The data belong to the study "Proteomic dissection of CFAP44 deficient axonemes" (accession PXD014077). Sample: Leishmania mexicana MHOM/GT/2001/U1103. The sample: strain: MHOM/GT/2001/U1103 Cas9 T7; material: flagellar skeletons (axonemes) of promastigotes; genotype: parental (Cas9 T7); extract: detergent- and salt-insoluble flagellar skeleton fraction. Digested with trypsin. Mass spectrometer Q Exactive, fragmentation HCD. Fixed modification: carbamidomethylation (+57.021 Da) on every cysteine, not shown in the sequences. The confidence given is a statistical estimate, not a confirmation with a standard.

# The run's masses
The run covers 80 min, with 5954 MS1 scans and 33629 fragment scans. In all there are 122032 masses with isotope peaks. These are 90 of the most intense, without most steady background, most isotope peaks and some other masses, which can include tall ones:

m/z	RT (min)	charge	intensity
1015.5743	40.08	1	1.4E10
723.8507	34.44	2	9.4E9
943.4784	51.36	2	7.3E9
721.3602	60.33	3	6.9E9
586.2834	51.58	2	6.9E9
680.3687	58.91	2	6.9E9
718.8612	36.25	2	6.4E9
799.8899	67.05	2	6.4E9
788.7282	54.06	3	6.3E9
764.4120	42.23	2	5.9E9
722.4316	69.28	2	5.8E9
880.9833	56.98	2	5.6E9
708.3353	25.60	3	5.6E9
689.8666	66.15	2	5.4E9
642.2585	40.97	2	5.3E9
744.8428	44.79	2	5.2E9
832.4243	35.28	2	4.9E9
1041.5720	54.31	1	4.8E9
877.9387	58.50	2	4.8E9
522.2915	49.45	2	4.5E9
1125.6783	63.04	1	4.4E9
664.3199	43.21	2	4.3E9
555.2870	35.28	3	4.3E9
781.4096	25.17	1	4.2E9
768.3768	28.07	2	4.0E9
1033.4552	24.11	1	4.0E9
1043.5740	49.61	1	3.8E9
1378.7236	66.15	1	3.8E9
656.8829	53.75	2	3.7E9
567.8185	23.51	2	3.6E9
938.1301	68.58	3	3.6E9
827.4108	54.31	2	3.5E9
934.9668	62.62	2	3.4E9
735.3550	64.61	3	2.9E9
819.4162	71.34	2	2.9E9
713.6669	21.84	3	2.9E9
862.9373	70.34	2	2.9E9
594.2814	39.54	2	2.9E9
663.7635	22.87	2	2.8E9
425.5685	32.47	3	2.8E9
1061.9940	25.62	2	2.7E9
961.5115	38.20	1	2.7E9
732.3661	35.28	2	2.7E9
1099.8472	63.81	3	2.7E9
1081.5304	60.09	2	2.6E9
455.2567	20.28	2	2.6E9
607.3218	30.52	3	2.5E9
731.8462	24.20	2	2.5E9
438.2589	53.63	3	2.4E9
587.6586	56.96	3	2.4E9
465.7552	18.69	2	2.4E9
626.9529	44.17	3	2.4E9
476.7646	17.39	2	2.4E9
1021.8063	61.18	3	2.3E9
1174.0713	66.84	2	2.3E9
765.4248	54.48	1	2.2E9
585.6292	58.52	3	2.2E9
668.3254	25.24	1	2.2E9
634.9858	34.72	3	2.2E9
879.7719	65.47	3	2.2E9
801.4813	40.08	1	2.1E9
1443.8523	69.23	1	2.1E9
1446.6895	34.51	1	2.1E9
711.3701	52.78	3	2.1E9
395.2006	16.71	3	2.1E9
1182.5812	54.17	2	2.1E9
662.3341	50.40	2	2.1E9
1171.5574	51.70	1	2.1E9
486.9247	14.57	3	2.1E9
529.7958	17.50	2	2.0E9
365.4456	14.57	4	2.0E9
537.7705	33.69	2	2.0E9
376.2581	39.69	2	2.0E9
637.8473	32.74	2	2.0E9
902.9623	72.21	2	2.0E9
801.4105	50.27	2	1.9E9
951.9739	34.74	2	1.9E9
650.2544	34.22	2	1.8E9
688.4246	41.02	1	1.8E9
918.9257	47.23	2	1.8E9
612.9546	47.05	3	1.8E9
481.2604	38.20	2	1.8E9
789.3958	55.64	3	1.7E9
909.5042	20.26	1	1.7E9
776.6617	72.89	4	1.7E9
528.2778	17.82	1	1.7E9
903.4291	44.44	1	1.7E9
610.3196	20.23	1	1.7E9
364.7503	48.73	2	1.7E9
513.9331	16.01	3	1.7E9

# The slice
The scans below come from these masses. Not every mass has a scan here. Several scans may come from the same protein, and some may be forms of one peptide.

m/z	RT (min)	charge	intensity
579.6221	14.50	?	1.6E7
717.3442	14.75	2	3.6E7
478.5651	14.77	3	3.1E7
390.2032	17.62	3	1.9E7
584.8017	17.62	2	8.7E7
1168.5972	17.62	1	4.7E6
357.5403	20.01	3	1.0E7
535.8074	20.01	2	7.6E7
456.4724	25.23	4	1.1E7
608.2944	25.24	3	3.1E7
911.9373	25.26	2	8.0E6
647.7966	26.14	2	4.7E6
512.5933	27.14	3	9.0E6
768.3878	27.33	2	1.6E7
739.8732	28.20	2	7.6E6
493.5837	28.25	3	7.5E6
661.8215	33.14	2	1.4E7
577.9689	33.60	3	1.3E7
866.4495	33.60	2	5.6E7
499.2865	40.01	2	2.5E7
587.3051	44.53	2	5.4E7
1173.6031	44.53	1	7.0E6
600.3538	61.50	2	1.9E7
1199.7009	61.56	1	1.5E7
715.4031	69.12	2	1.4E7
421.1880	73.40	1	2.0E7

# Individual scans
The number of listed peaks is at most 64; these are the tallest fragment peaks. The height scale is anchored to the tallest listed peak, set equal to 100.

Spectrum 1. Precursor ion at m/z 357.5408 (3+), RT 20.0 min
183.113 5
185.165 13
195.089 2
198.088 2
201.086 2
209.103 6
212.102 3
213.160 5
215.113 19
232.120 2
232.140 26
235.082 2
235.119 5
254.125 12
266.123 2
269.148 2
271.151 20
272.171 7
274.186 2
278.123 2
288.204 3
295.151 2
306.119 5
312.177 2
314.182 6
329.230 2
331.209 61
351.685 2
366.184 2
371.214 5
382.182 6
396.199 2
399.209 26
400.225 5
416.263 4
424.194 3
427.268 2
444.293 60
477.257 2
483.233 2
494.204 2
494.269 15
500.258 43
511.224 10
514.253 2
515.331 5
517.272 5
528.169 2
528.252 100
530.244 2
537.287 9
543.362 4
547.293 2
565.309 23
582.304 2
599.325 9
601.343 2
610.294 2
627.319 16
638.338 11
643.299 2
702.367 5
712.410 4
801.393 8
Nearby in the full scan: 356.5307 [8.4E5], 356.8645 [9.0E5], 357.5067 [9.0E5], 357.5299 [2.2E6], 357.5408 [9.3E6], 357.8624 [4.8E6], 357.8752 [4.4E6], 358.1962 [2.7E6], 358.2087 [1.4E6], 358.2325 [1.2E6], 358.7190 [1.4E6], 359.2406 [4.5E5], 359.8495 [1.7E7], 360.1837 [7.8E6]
Candidates:
- NRQEVLVGR [0.99]
Annotated peaks:
m/z 185.17: internal-VL-28
m/z 213.16: internal-VL
m/z 215.11: y(2)-17
m/z 232.14: y(2)
m/z 254.13: b(2)-17
m/z 271.15: b(2)
m/z 314.18: y(3)-17
m/z 331.21: y(3)
m/z 371.21: a(3)
m/z 382.18: b(3)-17
m/z 399.21: b(3)
m/z 427.27: y(4)-17
m/z 444.29: y(4)
m/z 500.26: a(4)
m/z 511.22: b(4)-17
m/z 528.25: b(4)
m/z 543.36: y(5)
m/z 599.33: a(5)
m/z 610.29: b(5)-17
m/z 627.32: b(5)

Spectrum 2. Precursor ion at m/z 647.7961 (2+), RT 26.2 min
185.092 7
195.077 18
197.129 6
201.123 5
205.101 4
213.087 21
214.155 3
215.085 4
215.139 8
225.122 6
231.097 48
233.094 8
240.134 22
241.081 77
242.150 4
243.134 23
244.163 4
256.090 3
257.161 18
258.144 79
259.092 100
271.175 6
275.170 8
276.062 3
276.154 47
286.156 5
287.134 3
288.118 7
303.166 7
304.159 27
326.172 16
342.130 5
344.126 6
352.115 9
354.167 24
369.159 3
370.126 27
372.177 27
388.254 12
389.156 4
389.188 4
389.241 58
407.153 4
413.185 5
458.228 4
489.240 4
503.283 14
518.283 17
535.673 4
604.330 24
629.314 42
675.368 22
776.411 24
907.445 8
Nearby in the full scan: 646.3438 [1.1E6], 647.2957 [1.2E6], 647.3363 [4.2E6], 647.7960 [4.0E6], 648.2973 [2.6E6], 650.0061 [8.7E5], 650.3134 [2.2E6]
Candidates:
- EEEMTATDLQK [0.99]
Annotated peaks:
m/z 205.10: internal-MT-28
m/z 214.16: internal-LQ-28
m/z 215.09: internal-MT-18
m/z 231.10: a(2)
m/z 233.09: internal-MT
m/z 241.08: b(2)-18
m/z 242.15: internal-LQ
m/z 257.16: y(2)-18
m/z 258.14: y(2)-17
m/z 259.09: b(2)
m/z 275.17: y(2)
m/z 288.12: internal-ATD
m/z 370.13: b(3)-18
m/z 388.25: y(3)
m/z 503.28: y(4)
m/z 604.33: y(5)
m/z 675.37: y(6)
m/z 776.41: y(7)
m/z 907.45: y(8)

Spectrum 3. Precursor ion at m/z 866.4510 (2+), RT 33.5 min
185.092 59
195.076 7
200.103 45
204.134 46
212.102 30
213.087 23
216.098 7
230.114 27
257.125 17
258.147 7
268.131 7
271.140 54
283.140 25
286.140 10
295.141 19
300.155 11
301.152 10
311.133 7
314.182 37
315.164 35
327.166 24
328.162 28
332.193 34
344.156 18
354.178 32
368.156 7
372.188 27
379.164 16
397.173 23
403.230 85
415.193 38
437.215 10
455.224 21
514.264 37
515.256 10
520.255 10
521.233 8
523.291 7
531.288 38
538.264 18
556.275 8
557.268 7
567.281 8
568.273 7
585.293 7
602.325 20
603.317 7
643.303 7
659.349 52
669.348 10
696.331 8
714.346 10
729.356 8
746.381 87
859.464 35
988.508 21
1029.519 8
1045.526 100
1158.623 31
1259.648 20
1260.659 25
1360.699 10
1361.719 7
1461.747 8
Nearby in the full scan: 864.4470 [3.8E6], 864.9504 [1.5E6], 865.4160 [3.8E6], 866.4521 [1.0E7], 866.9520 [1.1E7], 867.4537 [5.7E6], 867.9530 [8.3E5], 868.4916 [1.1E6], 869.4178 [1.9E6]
Candidates:
- AAQTTTLGEISGAQAQGK [0.99]
Annotated peaks:
m/z 200.10: internal-AQ
m/z 204.13: y(2)
m/z 212.10: internal-QT-18
m/z 216.10: internal-SGA
m/z 230.11: internal-QT
m/z 257.13: internal-GAQ
m/z 258.15: internal-ISG
m/z 271.14: b(3)
m/z 283.14: internal-AQT-18
m/z 300.16: internal-LGE
m/z 301.15: internal-AQT
m/z 314.18: y(3)-18
m/z 315.16: y(3)-17
m/z 328.16: internal-QAQ
m/z 332.19: y(3)
m/z 344.16: internal-SGAQ
m/z 354.18: b(4)-18
m/z 372.19: b(4)
m/z 403.23: y(4)
m/z 455.22: b(5)-18
m/z 514.26: y(5)-17
m/z 531.29: y(5)
m/z 556.28: b(6)-18
m/z 585.29: y(6)-17
m/z 602.33: y(6)
m/z 659.35: y(7)
m/z 729.36: y(8)-17
m/z 746.38: y(8)
m/z 859.46: y(9)
m/z 988.51: y(10)
m/z 1045.53: y(11)
m/z 1259.65: y(13)
m/z 1260.66: y(13) isotope
m/z 1360.70: y(14)
m/z 1461.75: y(15)

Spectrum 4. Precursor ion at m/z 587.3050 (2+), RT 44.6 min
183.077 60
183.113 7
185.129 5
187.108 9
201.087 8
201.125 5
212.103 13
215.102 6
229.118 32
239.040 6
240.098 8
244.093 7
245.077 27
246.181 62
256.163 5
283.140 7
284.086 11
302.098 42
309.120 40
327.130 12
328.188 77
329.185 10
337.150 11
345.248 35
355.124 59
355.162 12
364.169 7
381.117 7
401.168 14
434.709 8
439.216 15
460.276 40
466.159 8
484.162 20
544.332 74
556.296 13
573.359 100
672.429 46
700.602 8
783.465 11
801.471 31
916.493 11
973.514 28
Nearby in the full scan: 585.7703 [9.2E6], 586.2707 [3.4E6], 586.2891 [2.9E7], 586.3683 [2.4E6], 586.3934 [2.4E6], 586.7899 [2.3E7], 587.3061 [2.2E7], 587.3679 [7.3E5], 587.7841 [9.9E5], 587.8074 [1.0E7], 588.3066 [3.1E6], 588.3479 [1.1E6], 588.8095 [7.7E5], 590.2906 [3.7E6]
Candidates:
- EAGDEVLDVVK [0.99]
Annotated peaks:
m/z 183.08: b(2)-18
m/z 187.11: internal-DV-28
m/z 201.09: b(2)
m/z 201.13: internal-EV-28
m/z 215.10: internal-DV
m/z 229.12: internal-EV
m/z 240.10: b(3)-18
m/z 244.09: internal-AGD
m/z 245.08: internal-DE
m/z 246.18: y(2)
m/z 284.09: internal-GDE-18
m/z 302.10: internal-GDE
m/z 328.19: internal-VLD
m/z 345.25: y(3)
m/z 355.12: b(4)-18
m/z 401.17: internal-GDEV
m/z 460.28: y(4)
m/z 484.16: b(5)-18
m/z 573.36: y(5)
m/z 672.43: y(6)
m/z 783.47: y(7)-18
m/z 801.47: y(7)
m/z 916.49: y(8)
m/z 973.51: y(9)

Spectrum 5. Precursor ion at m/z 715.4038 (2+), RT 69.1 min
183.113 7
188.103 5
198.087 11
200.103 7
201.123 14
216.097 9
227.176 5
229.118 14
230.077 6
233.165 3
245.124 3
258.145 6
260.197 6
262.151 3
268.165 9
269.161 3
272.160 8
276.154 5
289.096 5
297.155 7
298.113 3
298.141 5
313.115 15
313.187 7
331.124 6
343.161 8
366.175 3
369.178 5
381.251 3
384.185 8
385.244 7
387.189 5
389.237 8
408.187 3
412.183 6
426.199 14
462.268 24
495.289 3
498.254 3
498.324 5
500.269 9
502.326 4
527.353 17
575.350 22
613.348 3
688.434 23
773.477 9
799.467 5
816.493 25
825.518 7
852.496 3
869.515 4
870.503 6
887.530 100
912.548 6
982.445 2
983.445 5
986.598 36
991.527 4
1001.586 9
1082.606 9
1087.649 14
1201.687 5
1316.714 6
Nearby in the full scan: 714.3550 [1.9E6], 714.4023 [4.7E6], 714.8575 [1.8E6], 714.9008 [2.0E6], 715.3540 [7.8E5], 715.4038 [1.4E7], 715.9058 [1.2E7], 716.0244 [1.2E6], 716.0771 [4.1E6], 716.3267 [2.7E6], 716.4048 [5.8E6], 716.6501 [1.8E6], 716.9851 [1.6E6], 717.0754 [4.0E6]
Candidates:
- LDNTVAQLLSLSR [0.99]
Annotated peaks:
m/z 188.10: internal-NT-28
m/z 198.09: internal-NT-18
m/z 200.10: internal-AQ
m/z 201.12: a(2)
m/z 216.10: internal-NT
m/z 227.18: internal-LL
m/z 229.12: b(2)
m/z 230.08: internal-DN
m/z 245.12: y(2)-17
m/z 262.15: y(2)
m/z 272.16: internal-TVA
m/z 313.12: internal-DNT-18
m/z 313.19: internal-AQL
m/z 331.12: internal-DNT
m/z 343.16: b(3)
m/z 426.20: b(4)-18
m/z 462.27: y(4)
m/z 575.35: y(5)
m/z 688.43: y(6)
m/z 799.47: y(7)-17
m/z 816.49: y(7)
m/z 869.52: y(8)-18
m/z 870.50: y(8)-17
m/z 887.53: y(8)
m/z 986.60: y(9)
m/z 1087.65: y(10)
m/z 1201.69: y(11)
m/z 1316.71: y(12)

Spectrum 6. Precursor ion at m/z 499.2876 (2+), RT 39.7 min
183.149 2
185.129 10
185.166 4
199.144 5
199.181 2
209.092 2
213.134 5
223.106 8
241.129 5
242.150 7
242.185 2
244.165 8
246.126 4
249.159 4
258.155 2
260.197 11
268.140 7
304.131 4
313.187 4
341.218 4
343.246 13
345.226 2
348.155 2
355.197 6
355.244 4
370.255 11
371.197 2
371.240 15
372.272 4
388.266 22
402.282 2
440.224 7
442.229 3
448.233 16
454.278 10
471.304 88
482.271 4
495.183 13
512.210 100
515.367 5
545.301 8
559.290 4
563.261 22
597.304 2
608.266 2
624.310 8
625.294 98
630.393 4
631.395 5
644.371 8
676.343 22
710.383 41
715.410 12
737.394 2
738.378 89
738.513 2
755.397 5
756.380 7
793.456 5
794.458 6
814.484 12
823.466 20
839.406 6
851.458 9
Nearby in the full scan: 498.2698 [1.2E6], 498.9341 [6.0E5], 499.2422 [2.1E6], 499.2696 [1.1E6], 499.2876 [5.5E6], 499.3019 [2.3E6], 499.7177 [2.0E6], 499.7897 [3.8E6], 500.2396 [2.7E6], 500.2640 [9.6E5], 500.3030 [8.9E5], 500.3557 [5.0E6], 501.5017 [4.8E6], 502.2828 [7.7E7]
Candidates:
- (pyro)-QREDLLIK [0.95]
Annotated peaks:
m/z 242.19: y(2)-18
m/z 260.20: y(2)
m/z 268.14: b(2)
m/z 495.18: b(4)-17
m/z 512.21: b(4)
m/z 608.27: b(5)-17
m/z 625.29: b(5)
m/z 710.38: a(6)
m/z 738.38: b(6)
m/z 823.47: a(7)
m/z 851.46: b(7)
Looks chimeric with: DSQQAAVYDIVKR (3+, m/z 498.26): y(3) 402.28, y(4) 515.37, y(5) 630.39, y(6) 793.46

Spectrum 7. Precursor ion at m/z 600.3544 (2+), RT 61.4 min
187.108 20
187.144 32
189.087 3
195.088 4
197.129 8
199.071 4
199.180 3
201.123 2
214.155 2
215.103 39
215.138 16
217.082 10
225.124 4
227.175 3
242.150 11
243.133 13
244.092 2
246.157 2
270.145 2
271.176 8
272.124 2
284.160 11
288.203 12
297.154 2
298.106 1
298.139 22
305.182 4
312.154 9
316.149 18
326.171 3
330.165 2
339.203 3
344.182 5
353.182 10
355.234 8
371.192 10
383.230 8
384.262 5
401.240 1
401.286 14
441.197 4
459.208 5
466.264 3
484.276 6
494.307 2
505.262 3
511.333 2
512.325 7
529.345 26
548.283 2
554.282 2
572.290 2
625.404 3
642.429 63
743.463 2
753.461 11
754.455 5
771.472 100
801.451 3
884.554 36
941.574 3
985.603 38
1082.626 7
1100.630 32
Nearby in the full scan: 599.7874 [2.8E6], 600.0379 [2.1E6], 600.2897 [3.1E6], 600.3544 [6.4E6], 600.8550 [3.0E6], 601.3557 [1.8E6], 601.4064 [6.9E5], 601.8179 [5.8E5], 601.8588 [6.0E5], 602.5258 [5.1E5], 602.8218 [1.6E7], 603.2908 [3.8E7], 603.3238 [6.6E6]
Candidates:
- VDTLELQLLR [0.99]
Annotated peaks:
m/z 187.11: a(2)
m/z 187.14: internal-TL-28
m/z 189.09: internal-DT-28
m/z 197.13: internal-TL-18
m/z 199.07: internal-DT-18
m/z 199.18: internal-LL-28
m/z 214.16: internal-LQ-28
m/z 215.10: b(2)
m/z 215.14: internal-TL
m/z 217.08: internal-DT
m/z 225.12: internal-LE-18
m/z 227.18: internal-LL
m/z 242.15: internal-LQ
m/z 243.13: internal-LE
m/z 271.18: y(2)-17
m/z 288.20: y(2)
m/z 298.14: b(3)-18
m/z 312.15: internal-DTL-18
m/z 316.15: b(3)
m/z 326.17: internal-TLE-18
m/z 330.17: internal-DTL
m/z 344.18: internal-TLE
m/z 353.18: internal-ELQ-18
m/z 355.23: internal-LQL
m/z 371.19: internal-ELQ
m/z 384.26: y(3)-17
m/z 401.29: y(3)
m/z 459.21: internal-DTLE
m/z 484.28: internal-LELQ
m/z 511.33: y(4)-18
m/z 529.35: y(4)
m/z 625.40: y(5)-17
m/z 642.43: y(5)
m/z 753.46: y(6)-18
m/z 771.47: y(6)
m/z 884.55: y(7)
m/z 985.60: y(8)
m/z 1082.63: y(9)-18
m/z 1100.63: y(9)

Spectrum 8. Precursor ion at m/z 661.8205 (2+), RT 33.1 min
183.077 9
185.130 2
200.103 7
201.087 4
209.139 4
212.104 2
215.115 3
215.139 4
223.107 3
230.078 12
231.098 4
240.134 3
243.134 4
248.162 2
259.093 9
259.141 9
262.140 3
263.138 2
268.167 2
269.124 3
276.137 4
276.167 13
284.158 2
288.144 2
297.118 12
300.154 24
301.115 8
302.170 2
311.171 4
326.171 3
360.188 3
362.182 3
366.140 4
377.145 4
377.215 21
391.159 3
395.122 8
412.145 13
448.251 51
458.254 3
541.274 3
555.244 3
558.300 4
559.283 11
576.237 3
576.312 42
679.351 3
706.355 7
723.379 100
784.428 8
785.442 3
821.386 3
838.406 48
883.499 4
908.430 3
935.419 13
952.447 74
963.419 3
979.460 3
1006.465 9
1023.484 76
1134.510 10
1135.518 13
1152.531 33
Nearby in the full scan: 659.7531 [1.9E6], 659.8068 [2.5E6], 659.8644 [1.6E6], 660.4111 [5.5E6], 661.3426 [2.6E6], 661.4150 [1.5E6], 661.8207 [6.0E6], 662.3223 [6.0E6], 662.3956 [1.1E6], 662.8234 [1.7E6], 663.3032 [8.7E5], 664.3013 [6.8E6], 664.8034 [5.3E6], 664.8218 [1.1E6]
Candidates:
- GLEANDFQATTR [0.99]
Annotated peaks:
m/z 183.08: internal-EA-18
m/z 200.10: internal-QA
m/z 201.09: internal-EA
m/z 215.14: internal-LE-28
m/z 230.08: internal-ND
m/z 243.13: internal-LE
m/z 259.14: y(2)-17
m/z 276.14: internal-FQ
m/z 276.17: y(2)
m/z 300.15: b(3)
m/z 301.12: internal-AND
m/z 360.19: y(3)-17
m/z 377.15: internal-NDF
m/z 377.22: y(3)
m/z 391.16: internal-DFQ
m/z 448.25: y(4)
m/z 558.30: y(5)-18
m/z 559.28: y(5)-17
m/z 576.31: y(5)
m/z 706.36: y(6)-17
m/z 723.38: y(6)
m/z 821.39: y(7)-17
m/z 838.41: y(7)
m/z 935.42: y(8)-17
m/z 952.45: y(8)
m/z 1006.47: y(9)-17
m/z 1023.48: y(9)
m/z 1134.51: y(10)-18
m/z 1135.52: y(10)-18 isotope
m/z 1152.53: y(10)

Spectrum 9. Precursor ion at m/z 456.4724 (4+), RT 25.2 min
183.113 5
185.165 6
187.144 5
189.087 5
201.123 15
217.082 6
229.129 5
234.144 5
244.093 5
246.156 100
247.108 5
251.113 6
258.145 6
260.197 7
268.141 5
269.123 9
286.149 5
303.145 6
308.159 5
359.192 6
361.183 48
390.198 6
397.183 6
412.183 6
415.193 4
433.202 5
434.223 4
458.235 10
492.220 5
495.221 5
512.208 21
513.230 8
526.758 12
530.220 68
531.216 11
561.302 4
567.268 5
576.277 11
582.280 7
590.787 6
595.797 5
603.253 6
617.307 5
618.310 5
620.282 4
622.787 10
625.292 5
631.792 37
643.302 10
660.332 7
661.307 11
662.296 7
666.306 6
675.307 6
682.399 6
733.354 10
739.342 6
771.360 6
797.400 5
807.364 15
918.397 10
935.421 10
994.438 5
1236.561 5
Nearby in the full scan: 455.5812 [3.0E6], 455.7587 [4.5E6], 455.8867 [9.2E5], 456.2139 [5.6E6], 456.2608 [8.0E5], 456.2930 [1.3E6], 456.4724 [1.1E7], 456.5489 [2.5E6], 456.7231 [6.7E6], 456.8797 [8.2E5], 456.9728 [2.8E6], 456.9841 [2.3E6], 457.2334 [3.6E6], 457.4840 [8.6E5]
Candidates:
- EREDLQYRGDSLDAR [0.99]
Annotated peaks:
m/z 183.11: internal-SL-18
m/z 201.12: internal-SL
m/z 229.13: y(2)-17
m/z 246.16: y(2)
m/z 268.14: b(2)-18
m/z 269.12: b(2)-17
m/z 286.15: b(2)
m/z 361.18: y(3)
m/z 397.18: b(3)-18
m/z 415.19: b(3)
m/z 492.22: internal-YRGD
m/z 512.21: b(4)-18
m/z 526.76: y(9)^2+
m/z 530.22: b(4)
m/z 561.30: y(5)
m/z 582.28: y(10)-17^2+
m/z 590.79: y(10)^2+
m/z 622.79: b(10)-18^2+
m/z 625.29: b(5)-18
m/z 631.79: b(10)^2+
m/z 643.30: b(5)
m/z 666.31: b(11)-18^2+
m/z 675.31: b(11)^2+
m/z 733.35: y(7)
m/z 771.36: b(6)

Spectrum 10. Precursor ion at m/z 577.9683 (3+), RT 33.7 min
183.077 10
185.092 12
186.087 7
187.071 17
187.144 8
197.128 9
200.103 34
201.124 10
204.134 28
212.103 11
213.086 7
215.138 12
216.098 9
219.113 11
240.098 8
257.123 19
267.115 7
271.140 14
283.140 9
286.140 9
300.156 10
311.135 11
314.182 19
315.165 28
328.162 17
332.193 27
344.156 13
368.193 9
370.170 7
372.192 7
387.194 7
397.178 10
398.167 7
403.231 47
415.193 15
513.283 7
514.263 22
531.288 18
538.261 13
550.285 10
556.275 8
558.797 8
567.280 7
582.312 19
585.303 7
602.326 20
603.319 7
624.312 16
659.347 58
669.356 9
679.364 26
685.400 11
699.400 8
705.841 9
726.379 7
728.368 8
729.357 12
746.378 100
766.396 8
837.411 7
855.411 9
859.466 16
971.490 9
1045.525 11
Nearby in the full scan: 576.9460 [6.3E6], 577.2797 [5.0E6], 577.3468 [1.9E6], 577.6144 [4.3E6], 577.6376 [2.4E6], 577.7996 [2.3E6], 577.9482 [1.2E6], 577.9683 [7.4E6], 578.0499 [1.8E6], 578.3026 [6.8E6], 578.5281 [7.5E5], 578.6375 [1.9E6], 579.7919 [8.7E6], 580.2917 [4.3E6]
Same neutral mass as scan 3, at another charge and at about the same time. Shared peaks include scan 3's y(3), y(4), y(5), y(6), y(7), y(8), y(9) and y(11).
Candidates:
- AAQTTTLGEISGAQAQGK [0.98]
Annotated peaks:
m/z 186.09: internal-QG
m/z 187.07: internal-GE
m/z 187.14: internal-TL-28
m/z 197.13: internal-TL-18
m/z 200.10: internal-AQ
m/z 201.12: internal-IS
m/z 204.13: y(2)
m/z 215.14: internal-TL
m/z 216.10: internal-SGA
m/z 257.12: internal-GAQ
m/z 271.14: b(3)
m/z 300.16: internal-LGE
m/z 314.18: y(3)-18
m/z 315.17: y(3)-17
m/z 328.16: internal-QAQ
m/z 332.19: y(3)
m/z 344.16: internal-SGAQ
m/z 372.19: b(4)
m/z 403.23: y(4)
m/z 514.26: y(5)-17
m/z 531.29: y(5)
m/z 556.28: b(6)-18
m/z 585.30: y(6)-17
m/z 602.33: y(6)
m/z 659.35: y(7)
m/z 669.36: b(7)-18
m/z 726.38: b(8)-18
m/z 728.37: y(8)-18
m/z 729.36: y(8)-17
m/z 746.38: y(8)
m/z 859.47: y(9)
m/z 1045.53: y(11)

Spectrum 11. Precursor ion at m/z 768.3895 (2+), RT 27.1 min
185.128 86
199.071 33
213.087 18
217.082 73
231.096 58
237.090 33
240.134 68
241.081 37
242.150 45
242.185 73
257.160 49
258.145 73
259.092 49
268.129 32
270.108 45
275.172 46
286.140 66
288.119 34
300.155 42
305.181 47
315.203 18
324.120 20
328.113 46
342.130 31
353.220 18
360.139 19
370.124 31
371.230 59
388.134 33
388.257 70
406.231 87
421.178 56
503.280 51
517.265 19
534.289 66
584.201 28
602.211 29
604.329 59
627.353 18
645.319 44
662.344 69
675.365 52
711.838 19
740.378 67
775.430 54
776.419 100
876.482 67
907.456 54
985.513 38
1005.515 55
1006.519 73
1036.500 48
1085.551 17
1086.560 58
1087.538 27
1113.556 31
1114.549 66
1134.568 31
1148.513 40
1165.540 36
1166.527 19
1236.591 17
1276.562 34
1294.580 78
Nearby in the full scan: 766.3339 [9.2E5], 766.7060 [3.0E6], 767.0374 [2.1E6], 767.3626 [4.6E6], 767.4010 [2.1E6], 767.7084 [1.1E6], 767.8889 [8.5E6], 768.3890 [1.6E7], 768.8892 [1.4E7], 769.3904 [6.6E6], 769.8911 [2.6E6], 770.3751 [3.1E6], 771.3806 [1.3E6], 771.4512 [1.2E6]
Against scan 2, this peptide measures about 241.19 Da heavier. The peaks in common include scan 2's y(2), y(3), y(4), y(5), y(6), y(7) and y(8).
Candidates:
- LKEEEMTATDLQK [0.99]
Annotated peaks:
m/z 242.19: b(2)
m/z 257.16: y(2)-18
m/z 258.15: y(2)-17
m/z 270.11: internal-ATD-18
m/z 275.17: y(2)
m/z 288.12: internal-ATD
m/z 353.22: b(3)-18
m/z 370.12: internal-EEE-18
m/z 371.23: b(3)
m/z 388.13: internal-EEE
m/z 388.26: y(3)
m/z 503.28: y(4)
m/z 604.33: y(5)
m/z 675.37: y(6)
m/z 711.84: y(12)^2+
m/z 776.42: y(7)
m/z 907.46: y(8)
m/z 1036.50: y(9)
m/z 1148.51: b(10)
m/z 1165.54: y(10)
m/z 1276.56: y(11)-18
m/z 1294.58: y(11)
Looks chimeric with: LADTEETLQQTSAK (2+, m/z 767.89): b(2) 185.13, b(3) 300.16, y(3) 305.18, y(4) 406.23, y(5) 534.29, y(6) 662.34, y(7) 775.43, y(8) 876.48, y(9) 1005.52, y(10) 1134.57

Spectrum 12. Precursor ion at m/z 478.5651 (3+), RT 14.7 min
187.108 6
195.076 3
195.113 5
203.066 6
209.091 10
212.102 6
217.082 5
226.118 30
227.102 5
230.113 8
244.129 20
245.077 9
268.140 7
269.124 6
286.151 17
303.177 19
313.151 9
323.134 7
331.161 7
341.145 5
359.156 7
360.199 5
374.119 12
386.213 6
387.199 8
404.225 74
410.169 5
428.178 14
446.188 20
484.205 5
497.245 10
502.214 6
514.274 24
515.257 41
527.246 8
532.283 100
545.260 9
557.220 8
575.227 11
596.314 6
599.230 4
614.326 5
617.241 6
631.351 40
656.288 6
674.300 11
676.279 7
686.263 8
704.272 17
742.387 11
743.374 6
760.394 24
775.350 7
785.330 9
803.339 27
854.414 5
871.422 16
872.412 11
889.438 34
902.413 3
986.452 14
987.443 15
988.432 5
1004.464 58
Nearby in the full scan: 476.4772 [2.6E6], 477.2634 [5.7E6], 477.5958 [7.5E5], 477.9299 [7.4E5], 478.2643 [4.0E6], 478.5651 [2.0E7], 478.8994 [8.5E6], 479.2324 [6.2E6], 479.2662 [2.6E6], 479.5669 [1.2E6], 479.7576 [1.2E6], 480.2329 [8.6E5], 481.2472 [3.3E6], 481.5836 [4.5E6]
Candidates:
- VSDKDEEVQTQR [0.99]
Annotated peaks:
m/z 187.11: b(2)
m/z 203.07: internal-SD
m/z 212.10: internal-QT-18
m/z 217.08: internal-DE-28
m/z 230.11: internal-QT
m/z 244.13: internal-DK
m/z 245.08: internal-DE
m/z 286.15: y(2)-17
m/z 303.18: y(2)
m/z 313.15: internal-SDK-18
m/z 331.16: internal-SDK
m/z 359.16: internal-DKD
m/z 374.12: internal-DEE
m/z 386.21: y(3)-18
m/z 387.20: y(3)-17
m/z 404.23: y(3)
m/z 446.19: internal-SDKD
m/z 502.21: internal-KDEE
m/z 514.27: y(4)-18
m/z 515.26: y(4)-17
m/z 527.25: b(5)-18
m/z 532.28: y(4)
m/z 545.26: b(5)
m/z 614.33: y(5)-17
m/z 631.35: y(5)
m/z 656.29: b(6)-18
m/z 674.30: b(6)
m/z 742.39: y(6)-18
m/z 743.37: y(6)-17
m/z 760.39: y(6)
m/z 775.35: a(7)
m/z 785.33: b(7)-18
m/z 803.34: b(7)
m/z 871.42: y(7)-18
m/z 872.41: y(7)-17
m/z 889.44: y(7)
m/z 902.41: b(8)
m/z 986.45: y(8)-18
m/z 987.44: y(8)-17
m/z 1004.46: y(8)

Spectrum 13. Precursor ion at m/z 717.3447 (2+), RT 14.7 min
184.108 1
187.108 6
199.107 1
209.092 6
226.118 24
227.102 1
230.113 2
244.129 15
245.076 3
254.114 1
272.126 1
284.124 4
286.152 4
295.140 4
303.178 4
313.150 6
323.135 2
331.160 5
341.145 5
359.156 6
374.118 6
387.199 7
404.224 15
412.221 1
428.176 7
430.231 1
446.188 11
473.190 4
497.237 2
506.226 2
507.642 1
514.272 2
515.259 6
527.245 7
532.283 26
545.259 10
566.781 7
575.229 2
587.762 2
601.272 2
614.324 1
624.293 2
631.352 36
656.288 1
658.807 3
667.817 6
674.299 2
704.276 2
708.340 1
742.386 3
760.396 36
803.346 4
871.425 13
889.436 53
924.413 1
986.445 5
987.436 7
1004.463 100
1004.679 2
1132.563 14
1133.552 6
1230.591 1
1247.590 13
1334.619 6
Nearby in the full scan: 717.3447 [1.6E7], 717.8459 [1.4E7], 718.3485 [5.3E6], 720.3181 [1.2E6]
Same neutral mass as scan 12, in a different charge state and at about the same time. The peaks in common include scan 12's b(7), y(2), y(3), y(4), y(5), y(6), y(7) and y(8).
Candidates:
- VSDKDEEVQTQR [0.99]
Annotated peaks:
m/z 187.11: b(2)
m/z 230.11: internal-QT
m/z 244.13: internal-DK
m/z 245.08: internal-DE
m/z 284.12: b(3)-18
m/z 286.15: y(2)-17
m/z 303.18: y(2)
m/z 313.15: internal-SDK-18
m/z 331.16: internal-SDK
m/z 359.16: internal-DKD
m/z 374.12: internal-DEE
m/z 387.20: y(3)-17
m/z 404.22: y(3)
m/z 412.22: b(4)-18
m/z 430.23: b(4)
m/z 446.19: internal-SDKD
m/z 473.19: internal-DEEV
m/z 514.27: y(4)-18
m/z 515.26: y(4)-17
m/z 527.25: b(5)-18
m/z 532.28: y(4)
m/z 545.26: b(5)
m/z 566.78: y(9)^2+
m/z 614.32: y(5)-17
m/z 624.29: y(10)^2+
m/z 631.35: y(5)
m/z 656.29: b(6)-18
m/z 658.81: y(11)-18^2+
m/z 667.82: y(11)^2+
m/z 674.30: b(6)
m/z 708.34: precursor-18^2+
m/z 742.39: y(6)-18
m/z 760.40: y(6)
m/z 803.35: b(7)
m/z 871.43: y(7)-18
m/z 889.44: y(7)
m/z 986.45: y(8)-18
m/z 987.44: y(8)-17
m/z 1004.46: y(8)
m/z 1132.56: y(9)
m/z 1247.59: y(10)
m/z 1334.62: y(11)

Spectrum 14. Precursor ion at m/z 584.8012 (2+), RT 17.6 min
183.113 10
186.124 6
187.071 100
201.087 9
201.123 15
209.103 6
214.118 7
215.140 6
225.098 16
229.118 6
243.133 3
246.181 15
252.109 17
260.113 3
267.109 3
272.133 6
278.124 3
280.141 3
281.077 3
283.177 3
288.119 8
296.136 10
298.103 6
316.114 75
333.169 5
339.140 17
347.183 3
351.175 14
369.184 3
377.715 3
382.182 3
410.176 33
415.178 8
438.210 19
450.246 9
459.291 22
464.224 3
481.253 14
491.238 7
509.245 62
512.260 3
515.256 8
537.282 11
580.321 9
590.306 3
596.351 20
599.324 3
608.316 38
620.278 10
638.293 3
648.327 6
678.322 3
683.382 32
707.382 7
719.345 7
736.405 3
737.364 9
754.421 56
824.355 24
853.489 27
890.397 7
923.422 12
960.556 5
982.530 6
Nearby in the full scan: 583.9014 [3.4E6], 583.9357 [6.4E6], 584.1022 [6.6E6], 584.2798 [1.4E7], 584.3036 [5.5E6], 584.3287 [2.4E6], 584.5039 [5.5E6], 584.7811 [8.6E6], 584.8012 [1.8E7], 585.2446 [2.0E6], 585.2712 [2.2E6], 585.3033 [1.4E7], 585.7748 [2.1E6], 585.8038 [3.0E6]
Candidates:
- DAEVASHNVVK [0.99]
Annotated peaks:
m/z 186.12: internal-NV-28
m/z 187.07: b(2)
m/z 201.09: internal-AE
m/z 201.12: internal-EV-28
m/z 214.12: internal-NV
m/z 225.10: internal-SH
m/z 229.12: internal-EV
m/z 246.18: y(2)
m/z 252.11: internal-HN
m/z 278.12: internal-ASH-18
m/z 288.12: a(3)
m/z 296.14: internal-ASH
m/z 298.10: b(3)-18
m/z 316.11: b(3)
m/z 339.14: internal-SHN
m/z 351.18: internal-HNV
m/z 377.72: y(7)^2+
m/z 410.18: internal-ASHN
m/z 415.18: b(4)
m/z 438.21: internal-SHNV
m/z 450.25: internal-HNVV
m/z 459.29: y(4)
m/z 596.35: y(5)
m/z 683.38: y(6)
m/z 736.41: y(7)-18
m/z 754.42: y(7)
m/z 824.36: b(8)
m/z 853.49: y(8)
m/z 923.42: b(9)
m/z 982.53: y(9)

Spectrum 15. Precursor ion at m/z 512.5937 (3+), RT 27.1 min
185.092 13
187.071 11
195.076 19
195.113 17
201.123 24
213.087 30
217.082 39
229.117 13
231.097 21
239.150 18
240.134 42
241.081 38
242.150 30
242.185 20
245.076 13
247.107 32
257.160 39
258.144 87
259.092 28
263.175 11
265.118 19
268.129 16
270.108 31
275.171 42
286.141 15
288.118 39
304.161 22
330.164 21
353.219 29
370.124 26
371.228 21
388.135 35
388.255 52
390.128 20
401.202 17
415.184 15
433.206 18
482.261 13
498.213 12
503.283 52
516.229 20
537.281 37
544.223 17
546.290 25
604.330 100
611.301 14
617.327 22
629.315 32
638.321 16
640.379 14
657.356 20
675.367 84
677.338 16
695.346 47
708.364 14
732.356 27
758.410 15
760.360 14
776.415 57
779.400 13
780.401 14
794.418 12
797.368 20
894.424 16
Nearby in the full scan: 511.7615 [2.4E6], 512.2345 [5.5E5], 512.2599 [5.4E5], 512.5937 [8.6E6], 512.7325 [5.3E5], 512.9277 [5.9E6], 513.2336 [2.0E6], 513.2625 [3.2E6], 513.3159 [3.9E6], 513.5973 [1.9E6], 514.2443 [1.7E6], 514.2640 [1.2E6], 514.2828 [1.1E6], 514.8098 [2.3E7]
Same neutral mass as scan 11, at another charge and at about the same time. The peaks in common include scan 11's b(2), b(3), y(2), y(3), y(4), y(5), y(6) and y(7).
Candidates:
- LKEEEMTATDLQK [0.99]
Annotated peaks:
m/z 242.19: b(2)
m/z 257.16: y(2)-18
m/z 258.14: y(2)-17
m/z 270.11: internal-ATD-18
m/z 275.17: y(2)
m/z 288.12: internal-ATD
m/z 353.22: b(3)-18
m/z 370.12: internal-EEE-18
m/z 371.23: b(3)
m/z 388.14: internal-EEE
m/z 388.26: y(3)
m/z 401.20: internal-ATDL
m/z 482.26: b(4)-18
m/z 503.28: y(4)
m/z 516.23: internal-KEEE
m/z 604.33: y(5)
m/z 611.30: b(5)-18
m/z 629.32: b(5)
m/z 657.36: y(6)-18
m/z 675.37: y(6)
m/z 732.36: a(6)
m/z 758.41: y(7)-18
m/z 760.36: b(6)
m/z 776.42: y(7)
Looks chimeric with: ETVGTGTFGR (2+, m/z 512.76): b(2) 231.10, b(3) 330.16, y(5) 537.28, y(6) 638.32, y(7) 695.35, y(8) 794.42

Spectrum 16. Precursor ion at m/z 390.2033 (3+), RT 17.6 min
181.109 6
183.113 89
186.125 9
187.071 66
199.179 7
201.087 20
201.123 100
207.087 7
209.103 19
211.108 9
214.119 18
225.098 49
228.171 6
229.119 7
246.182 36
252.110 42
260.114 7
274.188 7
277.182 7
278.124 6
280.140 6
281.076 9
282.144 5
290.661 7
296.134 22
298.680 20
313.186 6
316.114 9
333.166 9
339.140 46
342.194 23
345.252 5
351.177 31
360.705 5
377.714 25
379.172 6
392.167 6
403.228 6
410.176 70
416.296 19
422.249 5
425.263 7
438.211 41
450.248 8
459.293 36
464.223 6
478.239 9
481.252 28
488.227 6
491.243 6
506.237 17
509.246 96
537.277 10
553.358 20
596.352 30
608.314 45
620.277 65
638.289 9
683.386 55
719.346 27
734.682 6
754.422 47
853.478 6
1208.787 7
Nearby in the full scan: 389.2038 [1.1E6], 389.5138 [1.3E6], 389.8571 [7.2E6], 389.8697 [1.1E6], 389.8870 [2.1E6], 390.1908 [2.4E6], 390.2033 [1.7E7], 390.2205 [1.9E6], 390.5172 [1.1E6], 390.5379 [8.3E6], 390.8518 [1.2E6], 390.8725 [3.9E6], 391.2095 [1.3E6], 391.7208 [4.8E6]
Same neutral mass as scan 14, in a different charge state and at about the same time. The peaks in common include that scan's b(2), b(3), y(2), y(4), y(5), y(6), y(7) and y(7)^2+.
Candidates:
- DAEVASHNVVK [0.99]
Annotated peaks:
m/z 187.07: b(2)
m/z 228.17: y(2)-18
m/z 246.18: y(2)
m/z 278.12: internal-ASH-18
m/z 296.13: internal-ASH
m/z 298.68: y(5)^2+
m/z 313.19: internal-NVV
m/z 316.11: b(3)
m/z 339.14: internal-SHN
m/z 342.19: y(6)^2+
m/z 345.25: y(3)
m/z 351.18: internal-HNV
m/z 377.71: y(7)^2+
m/z 410.18: internal-ASHN
m/z 438.21: internal-SHNV
m/z 450.25: internal-HNVV
m/z 459.29: y(4)
m/z 596.35: y(5)
m/z 683.39: y(6)
m/z 754.42: y(7)

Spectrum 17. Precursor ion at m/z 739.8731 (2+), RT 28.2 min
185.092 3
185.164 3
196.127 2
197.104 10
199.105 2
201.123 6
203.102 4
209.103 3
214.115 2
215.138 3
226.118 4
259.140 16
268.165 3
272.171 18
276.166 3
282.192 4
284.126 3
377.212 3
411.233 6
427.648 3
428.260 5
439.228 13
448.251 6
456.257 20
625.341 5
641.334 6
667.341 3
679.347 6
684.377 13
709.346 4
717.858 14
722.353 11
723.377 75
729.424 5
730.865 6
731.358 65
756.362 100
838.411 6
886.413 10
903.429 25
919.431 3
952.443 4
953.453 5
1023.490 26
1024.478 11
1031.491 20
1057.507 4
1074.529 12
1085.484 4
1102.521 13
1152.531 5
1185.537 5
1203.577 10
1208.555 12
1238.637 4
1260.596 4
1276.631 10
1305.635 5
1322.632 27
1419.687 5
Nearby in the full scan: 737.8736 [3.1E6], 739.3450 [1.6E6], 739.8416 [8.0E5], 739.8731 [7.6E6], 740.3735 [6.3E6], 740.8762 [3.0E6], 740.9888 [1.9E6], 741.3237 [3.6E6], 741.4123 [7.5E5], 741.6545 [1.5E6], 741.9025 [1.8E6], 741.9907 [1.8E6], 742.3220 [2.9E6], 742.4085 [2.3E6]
Relative to scan 8, this peptide measures about 156.11 Da heavier. Recurring here: that scan's y(2), y(3), y(4), y(6), y(7), y(8), y(9) and y(10). Shifted by that mass: that scan's b(3) to 456.26 (b(4) here).
Candidates:
- RGLEANDFQATTR [0.99]
Annotated peaks:
m/z 185.09: internal-TT-18
m/z 197.10: b(2)-17
m/z 203.10: internal-TT
m/z 259.14: y(2)-17
m/z 276.17: y(2)
m/z 377.21: y(3)
m/z 428.26: a(4)
m/z 439.23: b(4)-17
m/z 448.25: y(4)
m/z 456.26: b(4)
m/z 641.33: b(6)
m/z 723.38: y(6)
m/z 730.87: precursor-18^2+
m/z 731.36: precursor-17^2+
m/z 756.36: b(7)
m/z 838.41: y(7)
m/z 886.41: b(8)-17
m/z 903.43: b(8)
m/z 952.44: y(8)
m/z 1023.49: y(9)
m/z 1031.49: b(9)
m/z 1074.53: a(10)
m/z 1085.48: b(10)-17
m/z 1102.52: b(10)
m/z 1152.53: y(10)
m/z 1203.58: b(11)
m/z 1322.63: y(12)

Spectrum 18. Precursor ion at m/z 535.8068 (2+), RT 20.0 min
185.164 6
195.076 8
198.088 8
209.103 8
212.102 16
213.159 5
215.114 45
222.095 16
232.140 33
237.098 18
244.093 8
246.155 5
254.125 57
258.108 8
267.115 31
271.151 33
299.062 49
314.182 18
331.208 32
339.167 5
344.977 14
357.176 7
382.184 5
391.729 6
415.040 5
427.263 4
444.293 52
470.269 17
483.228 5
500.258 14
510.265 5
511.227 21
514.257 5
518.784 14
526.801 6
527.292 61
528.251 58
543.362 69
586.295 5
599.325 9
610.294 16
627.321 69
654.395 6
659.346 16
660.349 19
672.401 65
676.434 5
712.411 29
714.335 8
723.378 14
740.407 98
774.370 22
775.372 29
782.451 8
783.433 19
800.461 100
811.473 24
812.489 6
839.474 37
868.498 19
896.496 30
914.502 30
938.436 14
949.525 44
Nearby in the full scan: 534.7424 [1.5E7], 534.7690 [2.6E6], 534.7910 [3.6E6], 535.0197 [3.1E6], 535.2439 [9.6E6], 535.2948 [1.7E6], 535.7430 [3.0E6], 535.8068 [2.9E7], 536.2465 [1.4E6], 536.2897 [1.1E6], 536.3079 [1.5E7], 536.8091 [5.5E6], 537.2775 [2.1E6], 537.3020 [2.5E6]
The same neutral mass as scan 1, in a different charge state and at about the same time. The peaks in common include that scan's b(2), b(4), b(5), y(2), y(3), y(4) and y(5).
Candidates:
- NRQEVLVGR [0.99]
Annotated peaks:
m/z 185.16: internal-VL-28
m/z 213.16: internal-VL
m/z 215.11: y(2)-17
m/z 232.14: y(2)
m/z 254.13: b(2)-17
m/z 258.11: internal-QE
m/z 271.15: b(2)
m/z 314.18: y(3)-17
m/z 331.21: y(3)
m/z 339.17: internal-QEV-18
m/z 357.18: internal-QEV
m/z 382.18: b(3)-17
m/z 391.73: y(7)-18^2+
m/z 427.26: y(4)-17
m/z 444.29: y(4)
m/z 470.27: y(8)-17^2+
m/z 500.26: a(4)
m/z 511.23: b(4)-17
m/z 526.80: precursor-18^2+
m/z 527.29: precursor-17^2+
m/z 528.25: b(4)
m/z 543.36: y(5)
m/z 599.33: a(5)
m/z 610.29: b(5)-17
m/z 627.32: b(5)
m/z 654.40: y(6)-18
m/z 672.40: y(6)
m/z 712.41: a(6)
m/z 723.38: b(6)-17
m/z 740.41: b(6)
m/z 782.45: y(7)-18
m/z 783.43: y(7)-17
m/z 800.46: y(7)
m/z 839.47: b(7)
m/z 868.50: a(8)
m/z 896.50: b(8)

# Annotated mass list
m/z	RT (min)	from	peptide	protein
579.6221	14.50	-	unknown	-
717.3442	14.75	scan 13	VSDKDEEVQTQR	Coiled-coil domain-containing protein 39 (E9B1H3)
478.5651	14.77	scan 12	VSDKDEEVQTQR	Coiled-coil domain-containing protein 39 (E9B1H3)
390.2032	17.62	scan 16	DAEVASHNVVK	Coiled-coil domain-containing protein 39 (E9B1H3)
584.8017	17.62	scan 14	DAEVASHNVVK	Coiled-coil domain-containing protein 39 (E9B1H3)
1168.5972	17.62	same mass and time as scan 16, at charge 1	DAEVASHNVVK	Coiled-coil domain-containing protein 39 (E9B1H3)
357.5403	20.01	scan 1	NRQEVLVGR	Coiled-coil domain-containing protein 39 (E9B1H3)
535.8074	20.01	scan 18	NRQEVLVGR	Coiled-coil domain-containing protein 39 (E9B1H3)
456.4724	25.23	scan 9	EREDLQYRGDSLDAR	Coiled-coil domain-containing protein 39 (E9B1H3)
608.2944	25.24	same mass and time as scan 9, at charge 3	EREDLQYRGDSLDAR	Coiled-coil domain-containing protein 39 (E9B1H3)
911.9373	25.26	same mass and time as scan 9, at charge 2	EREDLQYRGDSLDAR	Coiled-coil domain-containing protein 39 (E9B1H3)
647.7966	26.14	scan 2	EEEMTATDLQK	Coiled-coil domain-containing protein 39 (E9B1H3)
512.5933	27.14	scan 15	LKEEEMTATDLQK	Coiled-coil domain-containing protein 39 (E9B1H3)
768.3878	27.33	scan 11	LKEEEMTATDLQK	Coiled-coil domain-containing protein 39 (E9B1H3)
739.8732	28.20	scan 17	RGLEANDFQATTR	Coiled-coil domain-containing protein 39 (E9B1H3)
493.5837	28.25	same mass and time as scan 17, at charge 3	RGLEANDFQATTR	Coiled-coil domain-containing protein 39 (E9B1H3)
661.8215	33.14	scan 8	GLEANDFQATTR	Coiled-coil domain-containing protein 39 (E9B1H3)
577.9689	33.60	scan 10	AAQTTTLGEISGAQAQGK	Coiled-coil domain-containing protein 39 (E9B1H3)
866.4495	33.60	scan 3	AAQTTTLGEISGAQAQGK	Coiled-coil domain-containing protein 39 (E9B1H3)
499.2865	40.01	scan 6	(pyro)-QREDLLIK	Coiled-coil domain-containing protein 39 (E9B1H3)
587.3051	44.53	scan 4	EAGDEVLDVVK	Coiled-coil domain-containing protein 39 (E9B1H3)
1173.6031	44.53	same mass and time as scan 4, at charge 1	EAGDEVLDVVK	Coiled-coil domain-containing protein 39 (E9B1H3)
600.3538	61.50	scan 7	VDTLELQLLR	Coiled-coil domain-containing protein 39 (E9B1H3)
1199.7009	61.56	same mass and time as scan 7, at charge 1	VDTLELQLLR	Coiled-coil domain-containing protein 39 (E9B1H3)
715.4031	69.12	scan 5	LDNTVAQLLSLSR	Coiled-coil domain-containing protein 39 (E9B1H3)
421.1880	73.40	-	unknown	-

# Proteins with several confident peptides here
- Scans 1, 2, 3, 4, 5, 6, 7, 8, 9, 10, 11, 12, 13, 14, 15, 16, 17 and 18: 13 peptides of Coiled-coil domain-containing protein 39 (LMXM_30_0230, E9B1H3). These scans cover residues 358-370, 381-391, 412-429, 551-568, 638-646, 666-680, 712-723, 739-751 and 823-846 of its 859 residues.